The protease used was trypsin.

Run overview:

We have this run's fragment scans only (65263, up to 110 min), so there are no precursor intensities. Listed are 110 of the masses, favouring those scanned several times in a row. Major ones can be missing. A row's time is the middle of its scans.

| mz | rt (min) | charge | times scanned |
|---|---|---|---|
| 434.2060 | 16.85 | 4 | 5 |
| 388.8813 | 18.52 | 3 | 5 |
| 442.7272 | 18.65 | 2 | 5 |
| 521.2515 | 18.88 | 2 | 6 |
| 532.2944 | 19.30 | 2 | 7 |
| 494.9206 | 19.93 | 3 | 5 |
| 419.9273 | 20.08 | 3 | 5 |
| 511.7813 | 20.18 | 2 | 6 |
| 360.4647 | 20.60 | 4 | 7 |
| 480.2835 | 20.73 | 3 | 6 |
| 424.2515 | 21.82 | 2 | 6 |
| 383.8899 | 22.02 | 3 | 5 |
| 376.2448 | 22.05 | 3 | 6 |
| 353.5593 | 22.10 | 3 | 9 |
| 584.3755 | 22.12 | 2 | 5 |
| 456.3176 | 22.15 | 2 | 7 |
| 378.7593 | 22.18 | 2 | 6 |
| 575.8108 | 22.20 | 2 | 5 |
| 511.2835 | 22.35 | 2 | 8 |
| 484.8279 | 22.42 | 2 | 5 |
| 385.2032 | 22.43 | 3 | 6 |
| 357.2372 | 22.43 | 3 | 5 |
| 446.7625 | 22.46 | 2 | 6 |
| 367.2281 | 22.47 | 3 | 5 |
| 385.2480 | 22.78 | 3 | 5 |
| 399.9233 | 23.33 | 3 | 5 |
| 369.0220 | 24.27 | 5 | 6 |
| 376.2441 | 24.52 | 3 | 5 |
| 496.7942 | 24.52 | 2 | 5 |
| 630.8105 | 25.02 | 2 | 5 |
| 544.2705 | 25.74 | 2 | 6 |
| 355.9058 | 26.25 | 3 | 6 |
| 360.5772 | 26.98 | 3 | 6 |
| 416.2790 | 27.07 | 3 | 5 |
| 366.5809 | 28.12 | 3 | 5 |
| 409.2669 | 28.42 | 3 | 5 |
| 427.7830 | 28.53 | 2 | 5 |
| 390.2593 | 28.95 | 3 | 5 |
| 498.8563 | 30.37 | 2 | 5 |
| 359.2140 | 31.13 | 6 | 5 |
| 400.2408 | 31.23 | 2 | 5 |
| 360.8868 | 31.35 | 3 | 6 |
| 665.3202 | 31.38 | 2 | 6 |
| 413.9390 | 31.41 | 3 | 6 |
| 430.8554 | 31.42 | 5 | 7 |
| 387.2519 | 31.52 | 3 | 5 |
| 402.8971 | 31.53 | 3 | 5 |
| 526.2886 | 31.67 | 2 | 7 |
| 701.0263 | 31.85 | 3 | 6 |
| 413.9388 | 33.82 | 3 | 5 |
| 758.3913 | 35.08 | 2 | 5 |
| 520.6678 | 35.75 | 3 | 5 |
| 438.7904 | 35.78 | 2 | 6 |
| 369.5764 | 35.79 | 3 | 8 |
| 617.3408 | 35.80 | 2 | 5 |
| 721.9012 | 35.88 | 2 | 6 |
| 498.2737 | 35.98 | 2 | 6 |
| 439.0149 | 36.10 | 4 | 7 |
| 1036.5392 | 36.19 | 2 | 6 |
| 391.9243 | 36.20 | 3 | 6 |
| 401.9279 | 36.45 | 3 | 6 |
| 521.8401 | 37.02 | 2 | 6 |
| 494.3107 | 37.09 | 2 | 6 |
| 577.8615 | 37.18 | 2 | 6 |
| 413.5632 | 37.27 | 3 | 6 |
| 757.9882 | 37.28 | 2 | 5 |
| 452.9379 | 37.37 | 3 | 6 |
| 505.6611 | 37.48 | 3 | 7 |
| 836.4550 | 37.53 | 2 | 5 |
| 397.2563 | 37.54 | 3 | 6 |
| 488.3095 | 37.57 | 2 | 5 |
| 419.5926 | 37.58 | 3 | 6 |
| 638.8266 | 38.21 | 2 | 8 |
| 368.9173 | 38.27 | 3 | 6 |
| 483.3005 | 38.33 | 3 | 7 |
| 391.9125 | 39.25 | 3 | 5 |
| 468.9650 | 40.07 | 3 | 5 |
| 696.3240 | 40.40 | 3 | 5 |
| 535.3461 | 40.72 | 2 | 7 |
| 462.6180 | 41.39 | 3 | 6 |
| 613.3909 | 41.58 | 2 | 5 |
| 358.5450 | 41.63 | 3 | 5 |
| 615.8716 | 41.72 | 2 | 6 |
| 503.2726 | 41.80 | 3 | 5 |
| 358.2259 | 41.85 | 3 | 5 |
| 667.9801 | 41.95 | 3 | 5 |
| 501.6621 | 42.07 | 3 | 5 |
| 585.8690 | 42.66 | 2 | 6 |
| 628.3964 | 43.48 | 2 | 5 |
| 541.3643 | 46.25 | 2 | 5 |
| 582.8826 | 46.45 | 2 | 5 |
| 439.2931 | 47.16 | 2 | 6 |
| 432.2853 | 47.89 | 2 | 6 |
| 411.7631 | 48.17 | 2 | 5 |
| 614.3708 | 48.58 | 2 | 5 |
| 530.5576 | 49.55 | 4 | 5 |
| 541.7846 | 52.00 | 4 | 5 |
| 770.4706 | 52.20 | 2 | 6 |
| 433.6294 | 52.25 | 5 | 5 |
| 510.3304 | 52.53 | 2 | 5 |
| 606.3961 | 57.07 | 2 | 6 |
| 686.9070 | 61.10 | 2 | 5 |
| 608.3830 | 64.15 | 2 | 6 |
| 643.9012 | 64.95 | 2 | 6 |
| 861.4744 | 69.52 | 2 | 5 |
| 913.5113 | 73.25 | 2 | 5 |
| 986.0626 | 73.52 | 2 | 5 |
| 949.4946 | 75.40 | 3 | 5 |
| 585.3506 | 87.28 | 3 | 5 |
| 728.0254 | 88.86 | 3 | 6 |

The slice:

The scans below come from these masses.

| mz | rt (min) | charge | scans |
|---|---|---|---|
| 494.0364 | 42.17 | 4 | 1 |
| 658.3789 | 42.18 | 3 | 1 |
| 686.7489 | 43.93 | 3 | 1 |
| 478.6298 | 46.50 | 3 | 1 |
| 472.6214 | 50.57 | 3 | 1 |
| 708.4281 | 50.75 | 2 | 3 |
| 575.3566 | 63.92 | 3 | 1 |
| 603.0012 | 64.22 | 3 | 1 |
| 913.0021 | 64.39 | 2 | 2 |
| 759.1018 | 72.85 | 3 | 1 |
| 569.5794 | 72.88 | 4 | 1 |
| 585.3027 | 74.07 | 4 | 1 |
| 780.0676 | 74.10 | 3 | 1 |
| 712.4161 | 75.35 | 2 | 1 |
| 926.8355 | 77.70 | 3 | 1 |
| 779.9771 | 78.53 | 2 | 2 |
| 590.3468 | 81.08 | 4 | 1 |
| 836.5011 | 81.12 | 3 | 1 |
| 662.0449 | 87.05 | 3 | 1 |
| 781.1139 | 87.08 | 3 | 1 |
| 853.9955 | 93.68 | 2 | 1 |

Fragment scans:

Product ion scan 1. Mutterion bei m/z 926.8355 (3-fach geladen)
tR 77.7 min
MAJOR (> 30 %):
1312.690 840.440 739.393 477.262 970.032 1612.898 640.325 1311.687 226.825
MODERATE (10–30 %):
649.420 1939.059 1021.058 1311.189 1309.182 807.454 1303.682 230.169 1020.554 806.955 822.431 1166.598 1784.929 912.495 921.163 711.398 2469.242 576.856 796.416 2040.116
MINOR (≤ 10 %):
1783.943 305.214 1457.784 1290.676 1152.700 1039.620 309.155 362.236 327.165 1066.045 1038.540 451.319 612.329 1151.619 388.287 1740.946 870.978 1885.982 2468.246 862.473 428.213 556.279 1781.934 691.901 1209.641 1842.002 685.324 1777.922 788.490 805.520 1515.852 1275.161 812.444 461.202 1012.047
Best hit: [+304.2071]-GDYVTPTQPFSELSFRPTK[+304.2071] [confident]
Assigned peaks: 451.319 y1; 649.420 y3; 805.520 y4; 1039.620 y6; 1152.700 y7; 576.856 y7^2; 1515.852 y10; 1612.898 y11; 806.955 y11^2; 1740.946 y12; 870.978 y12^2; 1842.002 y13; 1939.059 y14; 970.032 y14^2; 2040.116 y15; 1020.554 y15^2; 1151.619 y17^2; 362.236 b1; 477.262 b2; 640.325 b3; 739.393 b4; 840.440 b5; 1038.540 b7; 1166.598 b8; 788.490 y4-NH3; 862.473 y12-NH3^2; 912.495 y13-H2O^2; 1012.047 y15-NH3^2; 822.431 b5-H2O; 612.329 a3; 711.398 a4; 812.444 a5; 921.163 p-NH3^3; 309.155 int. PTQ-H2O; 327.165 int. PTQ; 428.213 int. TPTQ; 461.202 int. PFSE; 305.214 whole tag; 807.454 y11^2 iso1; 1021.058 y15^2 iso1

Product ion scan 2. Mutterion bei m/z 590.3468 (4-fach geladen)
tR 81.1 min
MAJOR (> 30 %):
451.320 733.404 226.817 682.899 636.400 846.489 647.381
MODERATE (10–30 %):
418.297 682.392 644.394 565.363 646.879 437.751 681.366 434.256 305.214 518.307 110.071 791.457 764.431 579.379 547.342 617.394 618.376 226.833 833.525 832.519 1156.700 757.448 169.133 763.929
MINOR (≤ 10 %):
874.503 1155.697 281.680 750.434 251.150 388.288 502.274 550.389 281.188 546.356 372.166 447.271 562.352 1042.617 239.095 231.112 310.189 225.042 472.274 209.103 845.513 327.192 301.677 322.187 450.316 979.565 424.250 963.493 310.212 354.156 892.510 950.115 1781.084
Best hit: [+304.2071]-ELADIPVLHAYPVGQK[+304.2071] [confident]
Assigned peaks: 451.320 y1; 579.379 y2; 636.400 y3; 832.519 y5; 434.256 b1; 547.342 b2; 618.376 b3; 733.404 b4; 846.489 b5; 1042.617 b7; 1155.697 b8; 646.879 b9^2; 682.392 b10^2; 763.929 b11^2; 562.352 y2-NH3; 281.680 y2-NH3^2; 310.189 y3-NH3^2; 209.103 int. HA; 251.150 int. LH; 310.212 int. IPV; 322.187 int. LHA; 372.166 int. HAY; 447.271 int. PVLH; 518.307 int. PVLHA; 681.366 int. PVLHAY; 110.071 imm H; 305.214 whole tag; 647.381 b9^2 iso1; 764.431 b11^2 iso1; 833.525 y5 iso1; 1156.700 b8 iso1

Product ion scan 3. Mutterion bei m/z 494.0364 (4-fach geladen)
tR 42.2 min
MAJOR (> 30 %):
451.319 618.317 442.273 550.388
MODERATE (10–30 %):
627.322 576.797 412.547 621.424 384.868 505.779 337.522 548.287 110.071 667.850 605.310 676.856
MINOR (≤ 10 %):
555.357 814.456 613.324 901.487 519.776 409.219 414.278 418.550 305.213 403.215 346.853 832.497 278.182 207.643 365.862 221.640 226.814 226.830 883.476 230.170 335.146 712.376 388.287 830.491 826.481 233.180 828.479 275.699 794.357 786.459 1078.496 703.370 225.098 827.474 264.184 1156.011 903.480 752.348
Best hit: [+304.2071]-HIMQSHGGTVAVK[+304.2071] [confident]
Assigned peaks: 451.319 y1; 550.388 y2; 275.699 y2^2; 621.424 y3; 442.273 b1; 221.640 b1^2; 555.357 b2; 278.182 b2^2; 814.456 b4; 901.487 b5; 519.776 b6^2; 346.853 b6^3; 548.287 b7^2; 365.862 b7^3; 576.797 b8^2; 384.868 b8^3; 627.322 b9^2; 418.550 b9^3; 676.856 b10^2; 712.376 b11^2; 883.476 b5-H2O; 618.317 b9-H2O^2; 667.850 b10-H2O^2; 703.370 b11-H2O^2; 414.278 a1; 786.459 a4; 225.098 int. SH; 110.071 imm H; 305.213 whole tag

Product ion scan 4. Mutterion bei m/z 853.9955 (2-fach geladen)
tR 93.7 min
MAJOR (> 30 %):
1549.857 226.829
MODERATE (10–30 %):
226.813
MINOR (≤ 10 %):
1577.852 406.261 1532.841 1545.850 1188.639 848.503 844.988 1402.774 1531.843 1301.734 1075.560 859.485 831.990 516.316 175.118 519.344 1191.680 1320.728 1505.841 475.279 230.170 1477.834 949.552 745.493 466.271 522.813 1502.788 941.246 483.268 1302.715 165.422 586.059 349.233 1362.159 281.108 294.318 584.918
Best hit: [+304.2071]-TLLSETLEEVLR [confident]
Assigned peaks: 175.118 y1; 516.316 y4; 859.485 y7; 1075.560 y9; 1188.639 y10; 1301.734 y11; 406.261 b1; 519.344 b2; 848.503 b5; 949.552 b6; 1191.680 b8; 1320.728 b9; 1302.715 b9-H2O; 844.988 p-H2O^2

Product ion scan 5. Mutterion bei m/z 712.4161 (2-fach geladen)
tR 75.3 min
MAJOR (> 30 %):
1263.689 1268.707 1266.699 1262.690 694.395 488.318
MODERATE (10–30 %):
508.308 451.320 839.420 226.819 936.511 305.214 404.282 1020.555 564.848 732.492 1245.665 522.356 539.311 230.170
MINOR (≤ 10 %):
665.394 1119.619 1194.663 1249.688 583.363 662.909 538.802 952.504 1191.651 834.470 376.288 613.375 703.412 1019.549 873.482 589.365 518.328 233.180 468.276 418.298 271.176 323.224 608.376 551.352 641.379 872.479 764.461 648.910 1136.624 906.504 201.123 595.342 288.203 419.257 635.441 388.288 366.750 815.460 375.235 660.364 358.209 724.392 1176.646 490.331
Best hit: [+304.2071]-GGVFVGDLSLR [fairly confident]
Assigned peaks: 288.203 y2; 375.235 y3; 488.318 y4; 660.364 y6; 906.504 y8; 419.257 b2; 518.328 b3; 665.394 b4; 764.461 b5; 936.511 b7; 1136.624 b9; 271.176 y2-NH3; 358.209 y3-NH3; 490.331 a3; 703.412 p-H2O^2; 305.214 whole tag

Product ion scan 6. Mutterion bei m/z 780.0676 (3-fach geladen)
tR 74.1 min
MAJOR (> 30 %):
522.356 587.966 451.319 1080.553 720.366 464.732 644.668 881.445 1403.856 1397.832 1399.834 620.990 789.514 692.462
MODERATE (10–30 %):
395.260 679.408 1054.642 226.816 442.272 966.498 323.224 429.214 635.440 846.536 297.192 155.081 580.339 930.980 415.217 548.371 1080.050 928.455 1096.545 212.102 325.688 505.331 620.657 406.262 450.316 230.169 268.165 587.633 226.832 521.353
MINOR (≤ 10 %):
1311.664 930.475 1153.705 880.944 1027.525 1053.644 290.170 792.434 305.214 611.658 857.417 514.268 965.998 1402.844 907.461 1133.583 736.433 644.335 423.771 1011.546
Best hit: [+304.2071]-HHAYDVGSFLDNYGIAVR [fairly confident]
Assigned peaks: 792.434 y7; 907.461 y8; 1311.664 y12; 442.272 b1; 290.170 b2^2; 325.688 b3^2; 928.455 b5; 464.732 b5^2; 1027.525 b6; 514.268 b6^2; 305.214 whole tag

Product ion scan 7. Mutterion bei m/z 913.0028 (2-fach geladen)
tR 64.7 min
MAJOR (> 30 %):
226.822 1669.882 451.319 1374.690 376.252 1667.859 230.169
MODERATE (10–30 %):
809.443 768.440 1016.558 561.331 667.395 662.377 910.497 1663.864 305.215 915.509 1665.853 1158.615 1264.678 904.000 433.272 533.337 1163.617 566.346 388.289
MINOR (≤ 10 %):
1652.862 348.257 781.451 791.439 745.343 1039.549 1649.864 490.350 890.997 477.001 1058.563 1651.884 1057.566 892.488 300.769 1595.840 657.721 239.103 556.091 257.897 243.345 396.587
Best hit: [+304.2071]-AGQTFTFTTDK[+304.2071] [confident]
Assigned peaks: 451.319 y1; 566.346 y2; 667.395 y3; 768.440 y4; 915.509 y5; 1016.558 y6; 1163.617 y7; 1264.678 y8; 376.252 b1; 433.272 b2; 561.331 b3; 662.377 b4; 809.443 b5; 910.497 b6; 1057.566 b7; 1158.615 b8; 1374.690 b10; 791.439 b5-H2O; 892.488 b6-H2O; 1039.549 b7-H2O; 348.257 a1; 533.337 a3; 781.451 a5; 904.000 p-H2O^2; 305.215 whole tag; 1058.563 b7 iso1

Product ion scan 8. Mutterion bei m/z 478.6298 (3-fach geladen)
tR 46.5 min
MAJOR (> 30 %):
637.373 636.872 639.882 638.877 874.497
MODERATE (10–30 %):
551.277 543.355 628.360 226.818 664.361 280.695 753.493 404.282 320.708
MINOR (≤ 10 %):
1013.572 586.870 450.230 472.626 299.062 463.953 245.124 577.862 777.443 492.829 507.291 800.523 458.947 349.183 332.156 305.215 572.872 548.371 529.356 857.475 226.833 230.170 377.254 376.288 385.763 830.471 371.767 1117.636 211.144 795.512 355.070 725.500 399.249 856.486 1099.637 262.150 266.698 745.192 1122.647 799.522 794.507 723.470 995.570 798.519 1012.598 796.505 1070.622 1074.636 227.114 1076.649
Best hit: [+304.2071]-VRPLITTSSR [confident]
Assigned peaks: 262.150 y2; 349.183 y3; 450.230 y4; 551.277 y5; 664.361 y6; 777.443 y7; 874.497 y8; 404.282 b1; 280.695 b2^2; 385.763 b4^2; 492.829 b6^2; 543.355 b7^2; 586.870 b8^2; 245.124 y2-NH3; 332.156 y3-NH3; 856.486 y8-H2O; 857.475 y8-NH3; 1013.572 y9-NH3; 507.291 y9-NH3^2; 320.708 b3-NH3^2; 753.493 b4-NH3; 377.254 b4-NH3^2; 577.862 b8-H2O^2; 376.288 a1; 472.626 p-H2O^3; 211.144 int. PL; 305.215 whole tag

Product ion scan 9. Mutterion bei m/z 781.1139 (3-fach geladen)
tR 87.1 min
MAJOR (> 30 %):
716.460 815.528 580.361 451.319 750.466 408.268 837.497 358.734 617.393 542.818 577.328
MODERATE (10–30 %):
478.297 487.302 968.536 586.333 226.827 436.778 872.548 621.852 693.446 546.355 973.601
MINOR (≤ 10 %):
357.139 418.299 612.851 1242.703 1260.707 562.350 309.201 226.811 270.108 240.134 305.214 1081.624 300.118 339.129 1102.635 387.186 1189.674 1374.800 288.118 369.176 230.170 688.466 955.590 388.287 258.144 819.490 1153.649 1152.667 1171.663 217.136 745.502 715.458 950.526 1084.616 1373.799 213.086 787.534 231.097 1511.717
Best hit: [+304.2071]-IQAVVGTESAIMSGIEK[+304.2071] [confident]
Assigned peaks: 451.319 y1; 580.361 y2; 693.446 y3; 750.466 y4; 837.497 y5; 968.536 y6; 1081.624 y7; 1152.667 y8; 418.299 b1; 546.355 b2; 617.393 b3; 716.460 b4; 815.528 b5; 872.548 b6; 973.601 b7; 1102.635 b8; 1189.674 b9; 1260.707 b10; 1373.799 b11; 562.350 y2-H2O; 819.490 y5-H2O; 950.526 y6-H2O; 955.590 b7-H2O; 1171.663 b9-H2O; 1242.703 b10-H2O; 688.466 a4; 787.534 a5; 213.086 int. TE-H2O; 231.097 int. TE; 240.134 int. VGT-H2O; 258.144 int. VGT; 270.108 int. GTE-H2O; 288.118 int. GTE; 387.186 int. VGTE; 305.214 whole tag

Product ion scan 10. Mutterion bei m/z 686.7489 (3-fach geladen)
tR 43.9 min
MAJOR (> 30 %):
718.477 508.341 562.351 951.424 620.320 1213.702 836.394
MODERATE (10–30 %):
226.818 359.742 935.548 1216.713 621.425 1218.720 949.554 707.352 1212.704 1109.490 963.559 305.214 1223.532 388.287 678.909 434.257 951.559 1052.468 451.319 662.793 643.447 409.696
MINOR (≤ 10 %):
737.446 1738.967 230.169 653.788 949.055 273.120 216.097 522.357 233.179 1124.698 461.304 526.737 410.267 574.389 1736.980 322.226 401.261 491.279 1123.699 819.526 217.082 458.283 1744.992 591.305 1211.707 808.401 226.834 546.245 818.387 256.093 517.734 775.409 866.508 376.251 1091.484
Best hit: [+304.2071]-AK[+304.2071]VTDPTTNAK[+304.2071] [fairly confident]
Assigned peaks: 451.319 y1; 522.357 y2; 737.446 y4; 935.548 y6; 376.251 b1; 1123.699 b5; 562.351 b5^2; 305.214 whole tag; 1124.698 b5 iso1

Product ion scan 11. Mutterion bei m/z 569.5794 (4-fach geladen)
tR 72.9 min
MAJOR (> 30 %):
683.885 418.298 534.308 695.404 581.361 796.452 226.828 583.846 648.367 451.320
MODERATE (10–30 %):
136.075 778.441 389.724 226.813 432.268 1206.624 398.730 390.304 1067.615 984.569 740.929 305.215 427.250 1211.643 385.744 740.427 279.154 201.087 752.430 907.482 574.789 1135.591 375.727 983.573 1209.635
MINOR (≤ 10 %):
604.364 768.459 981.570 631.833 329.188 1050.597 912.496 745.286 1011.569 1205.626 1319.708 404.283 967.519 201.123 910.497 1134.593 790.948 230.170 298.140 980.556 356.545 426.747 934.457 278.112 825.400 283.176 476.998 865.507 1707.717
Best hit: [+304.2071]-IYNTLAEVPAEYRK[+304.2071] [confident]
Assigned peaks: 451.320 y1; 385.744 y3^2; 1067.615 y6; 534.308 y6^2; 356.545 y6^3; 583.846 y7^2; 648.367 y8^2; 683.885 y9^2; 740.427 y10^2; 790.948 y11^2; 418.298 b1; 581.361 b2; 695.404 b3; 796.452 b4; 1050.597 y6-NH3; 778.441 b4-H2O; 390.304 a1; 768.459 a4; 201.087 int. AE; 278.112 int. YN; 298.140 int. PAE; 136.075 imm Y; 305.215 whole tag; 740.929 y10^2 iso1

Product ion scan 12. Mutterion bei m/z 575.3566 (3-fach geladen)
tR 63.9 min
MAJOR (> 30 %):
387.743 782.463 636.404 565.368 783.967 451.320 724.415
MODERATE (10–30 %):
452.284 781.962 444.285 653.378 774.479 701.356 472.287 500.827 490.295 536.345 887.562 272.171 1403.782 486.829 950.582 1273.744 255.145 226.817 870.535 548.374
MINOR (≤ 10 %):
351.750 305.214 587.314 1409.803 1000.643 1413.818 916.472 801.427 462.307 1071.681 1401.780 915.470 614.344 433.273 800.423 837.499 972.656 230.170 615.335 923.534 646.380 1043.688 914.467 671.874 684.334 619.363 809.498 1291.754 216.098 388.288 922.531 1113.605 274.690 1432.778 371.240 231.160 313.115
Best hit: [+304.2071]-RVVDLIASDK[+304.2071] [confident]
Assigned peaks: 451.320 y1; 653.378 y3; 724.415 y4; 837.499 y5; 950.582 y6; 231.160 b1^2; 774.479 b4; 387.743 b4^2; 887.562 b5; 444.285 b5^2; 1000.643 b6; 500.827 b6^2; 1071.681 b7; 536.345 b7^2; 1273.744 b9; 870.535 b5-NH3; 972.656 a6; 1043.688 a7; 305.214 whole tag
Looks chimeric with: [+304.2071]-FIAATNVNDTVPR (3+), giving 272.171 y2; 371.240 y3; 472.287 y4; 565.368 b2; 587.314 y5; 636.404 b3; 701.356 y6; 800.423 y7; 914.467 y8; 922.531 b6

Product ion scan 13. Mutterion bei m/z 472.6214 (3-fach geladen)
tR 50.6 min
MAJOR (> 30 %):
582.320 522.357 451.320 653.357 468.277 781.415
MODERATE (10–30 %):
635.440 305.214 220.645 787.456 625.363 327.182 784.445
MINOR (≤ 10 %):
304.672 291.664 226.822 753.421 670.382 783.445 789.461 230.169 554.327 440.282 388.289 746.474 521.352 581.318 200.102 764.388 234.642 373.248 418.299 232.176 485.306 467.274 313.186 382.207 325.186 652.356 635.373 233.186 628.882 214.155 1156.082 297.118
Best hit: [+304.2071]-YNAQLAK[+304.2071] [confident]
Assigned peaks: 451.320 y1; 522.357 y2; 635.440 y3; 468.277 b1; 582.320 b2; 653.357 b3; 781.415 b4; 746.474 y4-NH3; 764.388 b4-NH3; 440.282 a1; 554.327 a2; 625.363 a3; 753.421 a4; 200.102 int. AQ; 313.186 int. AQL; 305.214 whole tag

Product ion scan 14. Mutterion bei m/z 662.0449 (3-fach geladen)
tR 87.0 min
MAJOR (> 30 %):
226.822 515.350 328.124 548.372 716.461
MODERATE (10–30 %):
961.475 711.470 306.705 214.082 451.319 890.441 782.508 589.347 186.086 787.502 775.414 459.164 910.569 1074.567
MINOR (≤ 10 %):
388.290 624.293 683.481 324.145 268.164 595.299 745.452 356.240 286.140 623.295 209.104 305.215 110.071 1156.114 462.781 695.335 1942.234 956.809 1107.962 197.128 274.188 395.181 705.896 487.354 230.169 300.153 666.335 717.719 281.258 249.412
Best hit: [+304.2071]-PIPVAQLADADALMVR [confident]
Assigned peaks: 274.188 y2; 589.347 y5; 775.414 y7; 890.441 y8; 961.475 y9; 1074.567 y10; 515.350 b2; 711.470 b4; 782.508 b5; 910.569 b6; 487.354 a2; 683.481 a4; 268.164 int. PVA; 300.153 int. LAD; 305.215 whole tag

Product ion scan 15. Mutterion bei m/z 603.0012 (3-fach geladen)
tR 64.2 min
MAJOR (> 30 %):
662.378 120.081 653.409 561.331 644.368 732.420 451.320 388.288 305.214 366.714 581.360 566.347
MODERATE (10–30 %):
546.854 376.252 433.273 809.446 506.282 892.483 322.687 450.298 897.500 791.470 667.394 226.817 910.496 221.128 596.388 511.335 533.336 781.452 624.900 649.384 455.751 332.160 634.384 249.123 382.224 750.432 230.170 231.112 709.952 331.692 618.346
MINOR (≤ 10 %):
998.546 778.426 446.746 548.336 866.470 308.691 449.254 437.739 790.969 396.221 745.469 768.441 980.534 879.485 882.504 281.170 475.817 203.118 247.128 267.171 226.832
Against scan 7, the neutral mass is about 18.01 Da lighter. The peaks in common include scan 7's b2, b3, b4, b5, b6, y1, y2 and y3. Shifted by that mass: scan 7's y4 to 750.432, y5 to 897.500, y6 to 998.546.
Best hit: [+304.2071]-AGQTFTFT[-18.0106]TDK[+304.2071] [tentative]; else [+304.2071]-AGQTFTFTT[-18.0106]DK[+304.2071] [doubtful]
Assigned peaks (top candidate): 451.320 y1; 566.347 y2; 667.394 y3; 750.432 y4; 897.500 y5; 449.254 y5^2; 998.546 y6; 376.252 b1; 433.273 b2; 561.331 b3; 662.378 b4; 809.446 b5; 910.496 b6; 548.336 y2-H2O; 649.384 y3-H2O; 732.420 y4-H2O; 366.714 y4-H2O^2; 879.485 y5-H2O; 980.534 y6-H2O; 644.368 b4-H2O; 892.483 b6-H2O; 533.336 a3; 634.384 a4; 781.452 a5; 882.504 a6; 203.118 int. FT[-18.0106]-CO; 221.128 int. TF-CO; 231.112 int. FT[-18.0106]; 249.123 int. TF; 332.160 int. TFT[-18.0106]; 120.081 imm F; 305.214 whole tag

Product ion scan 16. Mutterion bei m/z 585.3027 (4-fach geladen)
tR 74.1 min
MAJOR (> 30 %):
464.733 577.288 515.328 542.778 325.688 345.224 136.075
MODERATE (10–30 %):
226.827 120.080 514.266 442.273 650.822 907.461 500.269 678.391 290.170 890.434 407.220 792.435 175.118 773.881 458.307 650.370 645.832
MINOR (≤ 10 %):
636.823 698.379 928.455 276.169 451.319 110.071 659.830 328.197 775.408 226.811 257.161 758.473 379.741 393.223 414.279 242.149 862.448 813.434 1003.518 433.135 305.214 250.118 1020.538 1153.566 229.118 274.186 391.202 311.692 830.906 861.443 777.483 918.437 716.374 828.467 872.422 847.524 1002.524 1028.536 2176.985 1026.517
The same neutral mass as scan 6, at another charge and at about the same time. Recurring here: scan 6's b1, b2^2, b3^2, b5, b5^2, b6^2, y7 and y8.
Best hit: [+304.2071]-HHAYDVGSFLDNYGIAVR [confident]
Assigned peaks: 175.118 y1; 274.186 y2; 345.224 y3; 458.307 y4; 515.328 y5; 678.391 y6; 792.435 y7; 907.461 y8; 1020.538 y9; 442.273 b1; 290.170 b2^2; 650.370 b3; 325.688 b3^2; 813.434 b4; 407.220 b4^2; 928.455 b5; 464.733 b5^2; 514.266 b6^2; 542.778 b7^2; 391.202 b8^3; 659.830 b9^2; 716.374 b10^2; 773.881 b11^2; 830.906 b12^2; 257.161 y2-NH3; 328.197 y3-NH3; 775.408 y7-NH3; 890.434 y8-NH3; 1002.524 y9-H2O; 1003.518 y9-NH3; 1153.566 b8-H2O; 577.288 b8-H2O^2; 650.822 b9-H2O^2; 414.279 a1; 229.118 int. LD; 242.149 int. GIA; 110.071 imm H; 120.080 imm F; 136.075 imm Y; 305.214 whole tag

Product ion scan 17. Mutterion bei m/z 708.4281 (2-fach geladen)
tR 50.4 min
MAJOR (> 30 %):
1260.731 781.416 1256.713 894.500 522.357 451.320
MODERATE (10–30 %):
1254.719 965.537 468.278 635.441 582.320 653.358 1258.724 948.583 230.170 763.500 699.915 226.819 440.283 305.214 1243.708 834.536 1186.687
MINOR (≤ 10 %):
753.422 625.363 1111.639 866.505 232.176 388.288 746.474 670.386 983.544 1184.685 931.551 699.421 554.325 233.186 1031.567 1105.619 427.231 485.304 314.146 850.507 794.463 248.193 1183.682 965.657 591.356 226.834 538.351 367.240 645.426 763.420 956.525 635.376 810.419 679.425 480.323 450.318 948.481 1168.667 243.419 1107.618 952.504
Same neutral mass as scan 13, at another charge and at about the same time. Shared peaks include scan 13's b1, b2, b3, b4, y1, y2 and y3.
Best hit: [+304.2071]-YNAQLAK[+304.2071] [confident]
Assigned peaks: 451.320 y1; 522.357 y2; 635.441 y3; 763.500 y4; 834.536 y5; 948.583 y6; 468.278 b1; 582.320 b2; 653.358 b3; 781.416 b4; 894.500 b5; 965.537 b6; 746.474 y4-NH3; 931.551 y6-NH3; 440.283 a1; 554.325 a2; 625.363 a3; 753.422 a4; 866.505 a5; 699.421 p-H2O^2; 699.915 p-NH3^2; 314.146 int. NAQ; 427.231 int. NAQL; 305.214 whole tag

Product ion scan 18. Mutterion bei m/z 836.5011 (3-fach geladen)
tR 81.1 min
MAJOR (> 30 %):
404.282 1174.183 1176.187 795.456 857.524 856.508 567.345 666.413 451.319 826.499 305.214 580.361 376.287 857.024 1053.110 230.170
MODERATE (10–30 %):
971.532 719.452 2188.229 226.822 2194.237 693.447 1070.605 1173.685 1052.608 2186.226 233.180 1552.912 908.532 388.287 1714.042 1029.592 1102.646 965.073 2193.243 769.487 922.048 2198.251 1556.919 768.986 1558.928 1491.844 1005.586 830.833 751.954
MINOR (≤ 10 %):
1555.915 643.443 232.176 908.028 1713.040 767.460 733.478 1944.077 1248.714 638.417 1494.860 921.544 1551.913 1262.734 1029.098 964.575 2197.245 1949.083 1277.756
Best hit: [+304.2071]-VYVEPLK[+304.2071]VDYLEK[+304.2071] [confident]
Assigned peaks: 451.319 y1; 580.361 y2; 693.447 y3; 856.508 y4; 971.532 y5; 1070.605 y6; 751.954 y7^2; 1713.040 y9; 857.024 y9^2; 921.544 y10^2; 1052.608 y12^2; 404.282 b1; 567.345 b2; 666.413 b3; 795.456 b4; 1005.586 b6; 719.452 b7^2; 768.986 b8^2; 826.499 b9^2; 908.028 b10^2; 964.575 b11^2; 1029.098 b12^2; 376.287 a1; 638.417 a3; 767.460 a4; 830.833 p-NH3^3; 643.443 int. PLK[+304.2071]; 305.214 whole tag; 769.487 b8^2 iso1; 857.524 y9^2 iso1; 908.532 b10^2 iso1; 922.048 y10^2 iso1; 965.073 b11^2 iso1; 1053.110 y12^2 iso1; 1714.042 y9 iso1

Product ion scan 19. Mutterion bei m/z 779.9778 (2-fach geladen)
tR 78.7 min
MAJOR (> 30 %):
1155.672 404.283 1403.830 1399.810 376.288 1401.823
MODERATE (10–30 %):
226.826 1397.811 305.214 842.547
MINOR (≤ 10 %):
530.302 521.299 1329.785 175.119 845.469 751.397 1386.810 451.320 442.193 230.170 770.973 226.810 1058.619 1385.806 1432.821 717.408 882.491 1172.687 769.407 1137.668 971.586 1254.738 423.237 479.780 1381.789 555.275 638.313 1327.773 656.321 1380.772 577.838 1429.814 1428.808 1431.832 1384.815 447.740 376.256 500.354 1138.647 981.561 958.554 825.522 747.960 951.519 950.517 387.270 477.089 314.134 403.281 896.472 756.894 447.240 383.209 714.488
Best hit: [+304.2071]-VPSEQLTLLVR [confident]
Assigned peaks: 175.119 y1; 387.270 y3; 500.354 y4; 714.488 y6; 842.547 y7; 971.586 y8; 1058.619 y9; 1155.672 y10; 404.283 b1; 717.408 b4; 845.469 b5; 958.554 b6; 1172.687 b8; 825.522 y7-NH3; 521.299 y9-NH3^2; 1137.668 y10-H2O; 1138.647 y10-NH3; 376.288 a1; 770.973 p-H2O^2; 314.134 int. PSE; 442.193 int. PSEQ; 555.275 int. PSEQL; 656.321 int. PSEQLT; 305.214 whole tag

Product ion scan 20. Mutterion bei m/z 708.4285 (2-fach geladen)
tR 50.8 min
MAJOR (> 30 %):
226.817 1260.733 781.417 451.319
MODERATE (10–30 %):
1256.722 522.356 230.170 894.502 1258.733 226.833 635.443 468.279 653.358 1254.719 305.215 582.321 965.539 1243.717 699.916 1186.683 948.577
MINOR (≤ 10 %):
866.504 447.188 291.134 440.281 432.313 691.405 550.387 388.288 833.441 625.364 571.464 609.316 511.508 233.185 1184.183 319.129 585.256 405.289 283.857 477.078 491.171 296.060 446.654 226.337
Same neutral mass as scan 13, in a different charge state and at about the same time. Recurring here: scan 13's b1, b2, b3, b4, y1, y2 and y3.
Best hit: [+304.2071]-YNAQLAK[+304.2071] [confident]
Assigned peaks: 451.319 y1; 522.356 y2; 635.443 y3; 948.577 y6; 468.279 b1; 582.321 b2; 653.358 b3; 781.417 b4; 894.502 b5; 965.539 b6; 440.281 a1; 625.364 a3; 866.504 a5; 699.916 p-NH3^2; 305.215 whole tag

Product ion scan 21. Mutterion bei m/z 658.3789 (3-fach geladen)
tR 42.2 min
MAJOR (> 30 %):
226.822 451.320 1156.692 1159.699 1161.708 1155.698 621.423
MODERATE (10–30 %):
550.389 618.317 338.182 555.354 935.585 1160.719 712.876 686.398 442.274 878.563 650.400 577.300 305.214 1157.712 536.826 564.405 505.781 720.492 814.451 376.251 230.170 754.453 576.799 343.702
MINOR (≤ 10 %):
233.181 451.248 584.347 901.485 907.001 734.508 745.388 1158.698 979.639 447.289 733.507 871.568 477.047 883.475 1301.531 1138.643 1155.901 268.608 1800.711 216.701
The same neutral mass as scan 3, in a different charge state and at about the same time. Recurring here: scan 3's b1, b2, b4, b5, b8^2, y1, y2 and y3.
Best hit: [+304.2071]-HIMQSHGGTVAVK[+304.2071] [confident]
Assigned peaks: 451.320 y1; 550.389 y2; 621.423 y3; 720.492 y4; 878.563 y6; 935.585 y7; 536.826 y8^2; 442.274 b1; 555.354 b2; 686.398 b3; 343.702 b3^2; 814.451 b4; 901.485 b5; 451.248 b5^2; 576.799 b8^2; 883.475 b5-H2O; 618.317 b9-H2O^2; 305.214 whole tag; 577.300 b8^2 iso1

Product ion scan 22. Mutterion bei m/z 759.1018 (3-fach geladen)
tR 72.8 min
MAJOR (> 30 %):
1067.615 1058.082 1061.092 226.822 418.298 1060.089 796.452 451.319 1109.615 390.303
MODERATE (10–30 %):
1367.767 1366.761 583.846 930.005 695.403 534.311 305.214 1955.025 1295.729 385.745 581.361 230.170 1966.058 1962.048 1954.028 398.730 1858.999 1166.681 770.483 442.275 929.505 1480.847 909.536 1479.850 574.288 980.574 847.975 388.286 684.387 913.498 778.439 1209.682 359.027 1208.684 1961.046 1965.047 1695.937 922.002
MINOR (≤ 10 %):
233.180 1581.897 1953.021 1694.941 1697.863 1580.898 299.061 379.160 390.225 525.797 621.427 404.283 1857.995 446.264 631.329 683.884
The same neutral mass as scan 11, at another charge and at about the same time. Recurring here: that scan's b3, b4, y1, y3^2, y6, y6^2, y7^2 and y9^2.
Best hit: [+304.2071]-IYNTLAEVPAEYRK[+304.2071] [confident]
Assigned peaks: 451.319 y1; 770.483 y3; 385.745 y3^2; 1067.615 y6; 534.311 y6^2; 1166.681 y7; 583.846 y7^2; 1295.729 y8; 1366.761 y9; 683.884 y9^2; 1479.850 y10; 1580.898 y11; 1694.941 y12; 847.975 y12^2; 1857.995 y13; 929.505 y13^2; 418.298 b1; 581.361 b2; 695.403 b3; 796.452 b4; 909.536 b5; 980.574 b6; 1109.615 b7; 1208.684 b8; 525.797 y6-NH3^2; 778.439 b4-H2O; 390.303 a1; 379.160 int. YNT; 305.214 whole tag; 930.005 y13^2 iso1; 1209.682 b8 iso1; 1367.767 y9 iso1; 1480.847 y10 iso1; 1581.897 y11 iso1; 1695.937 y12 iso1; 1858.999 y13 iso1

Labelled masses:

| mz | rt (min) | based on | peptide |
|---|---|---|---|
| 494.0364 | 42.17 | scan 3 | [+304.2071]-HIMQSHGGTVAVK[+304.2071] |
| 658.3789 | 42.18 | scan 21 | [+304.2071]-HIMQSHGGTVAVK[+304.2071] |
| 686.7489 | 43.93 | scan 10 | [+304.2071]-AK[+304.2071]VTDPTTNAK[+304.2071] |
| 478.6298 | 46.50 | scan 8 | [+304.2071]-VRPLITTSSR |
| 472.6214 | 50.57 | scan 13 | [+304.2071]-YNAQLAK[+304.2071] |
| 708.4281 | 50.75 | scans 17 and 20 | [+304.2071]-YNAQLAK[+304.2071] |
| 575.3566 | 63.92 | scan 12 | [+304.2071]-RVVDLIASDK[+304.2071] |
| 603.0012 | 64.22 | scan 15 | [+304.2071]-AGQTFTFT[-18.0106]TDK[+304.2071] (uncertain) |
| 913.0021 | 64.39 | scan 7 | [+304.2071]-AGQTFTFTTDK[+304.2071] |
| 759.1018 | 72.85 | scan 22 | [+304.2071]-IYNTLAEVPAEYRK[+304.2071] |
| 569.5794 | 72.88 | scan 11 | [+304.2071]-IYNTLAEVPAEYRK[+304.2071] |
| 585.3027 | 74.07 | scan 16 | [+304.2071]-HHAYDVGSFLDNYGIAVR |
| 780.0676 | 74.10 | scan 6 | [+304.2071]-HHAYDVGSFLDNYGIAVR |
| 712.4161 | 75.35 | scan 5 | [+304.2071]-GGVFVGDLSLR |
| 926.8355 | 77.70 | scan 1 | [+304.2071]-GDYVTPTQPFSELSFRPTK[+304.2071] |
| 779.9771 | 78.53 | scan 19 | [+304.2071]-VPSEQLTLLVR |
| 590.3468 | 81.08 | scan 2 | [+304.2071]-ELADIPVLHAYPVGQK[+304.2071] |
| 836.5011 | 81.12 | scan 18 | [+304.2071]-VYVEPLK[+304.2071]VDYLEK[+304.2071] |
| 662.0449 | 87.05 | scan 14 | [+304.2071]-PIPVAQLADADALMVR |
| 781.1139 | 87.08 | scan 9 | [+304.2071]-IQAVVGTESAIMSGIEK[+304.2071] |
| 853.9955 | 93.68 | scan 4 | [+304.2071]-TLLSETLEEVLR |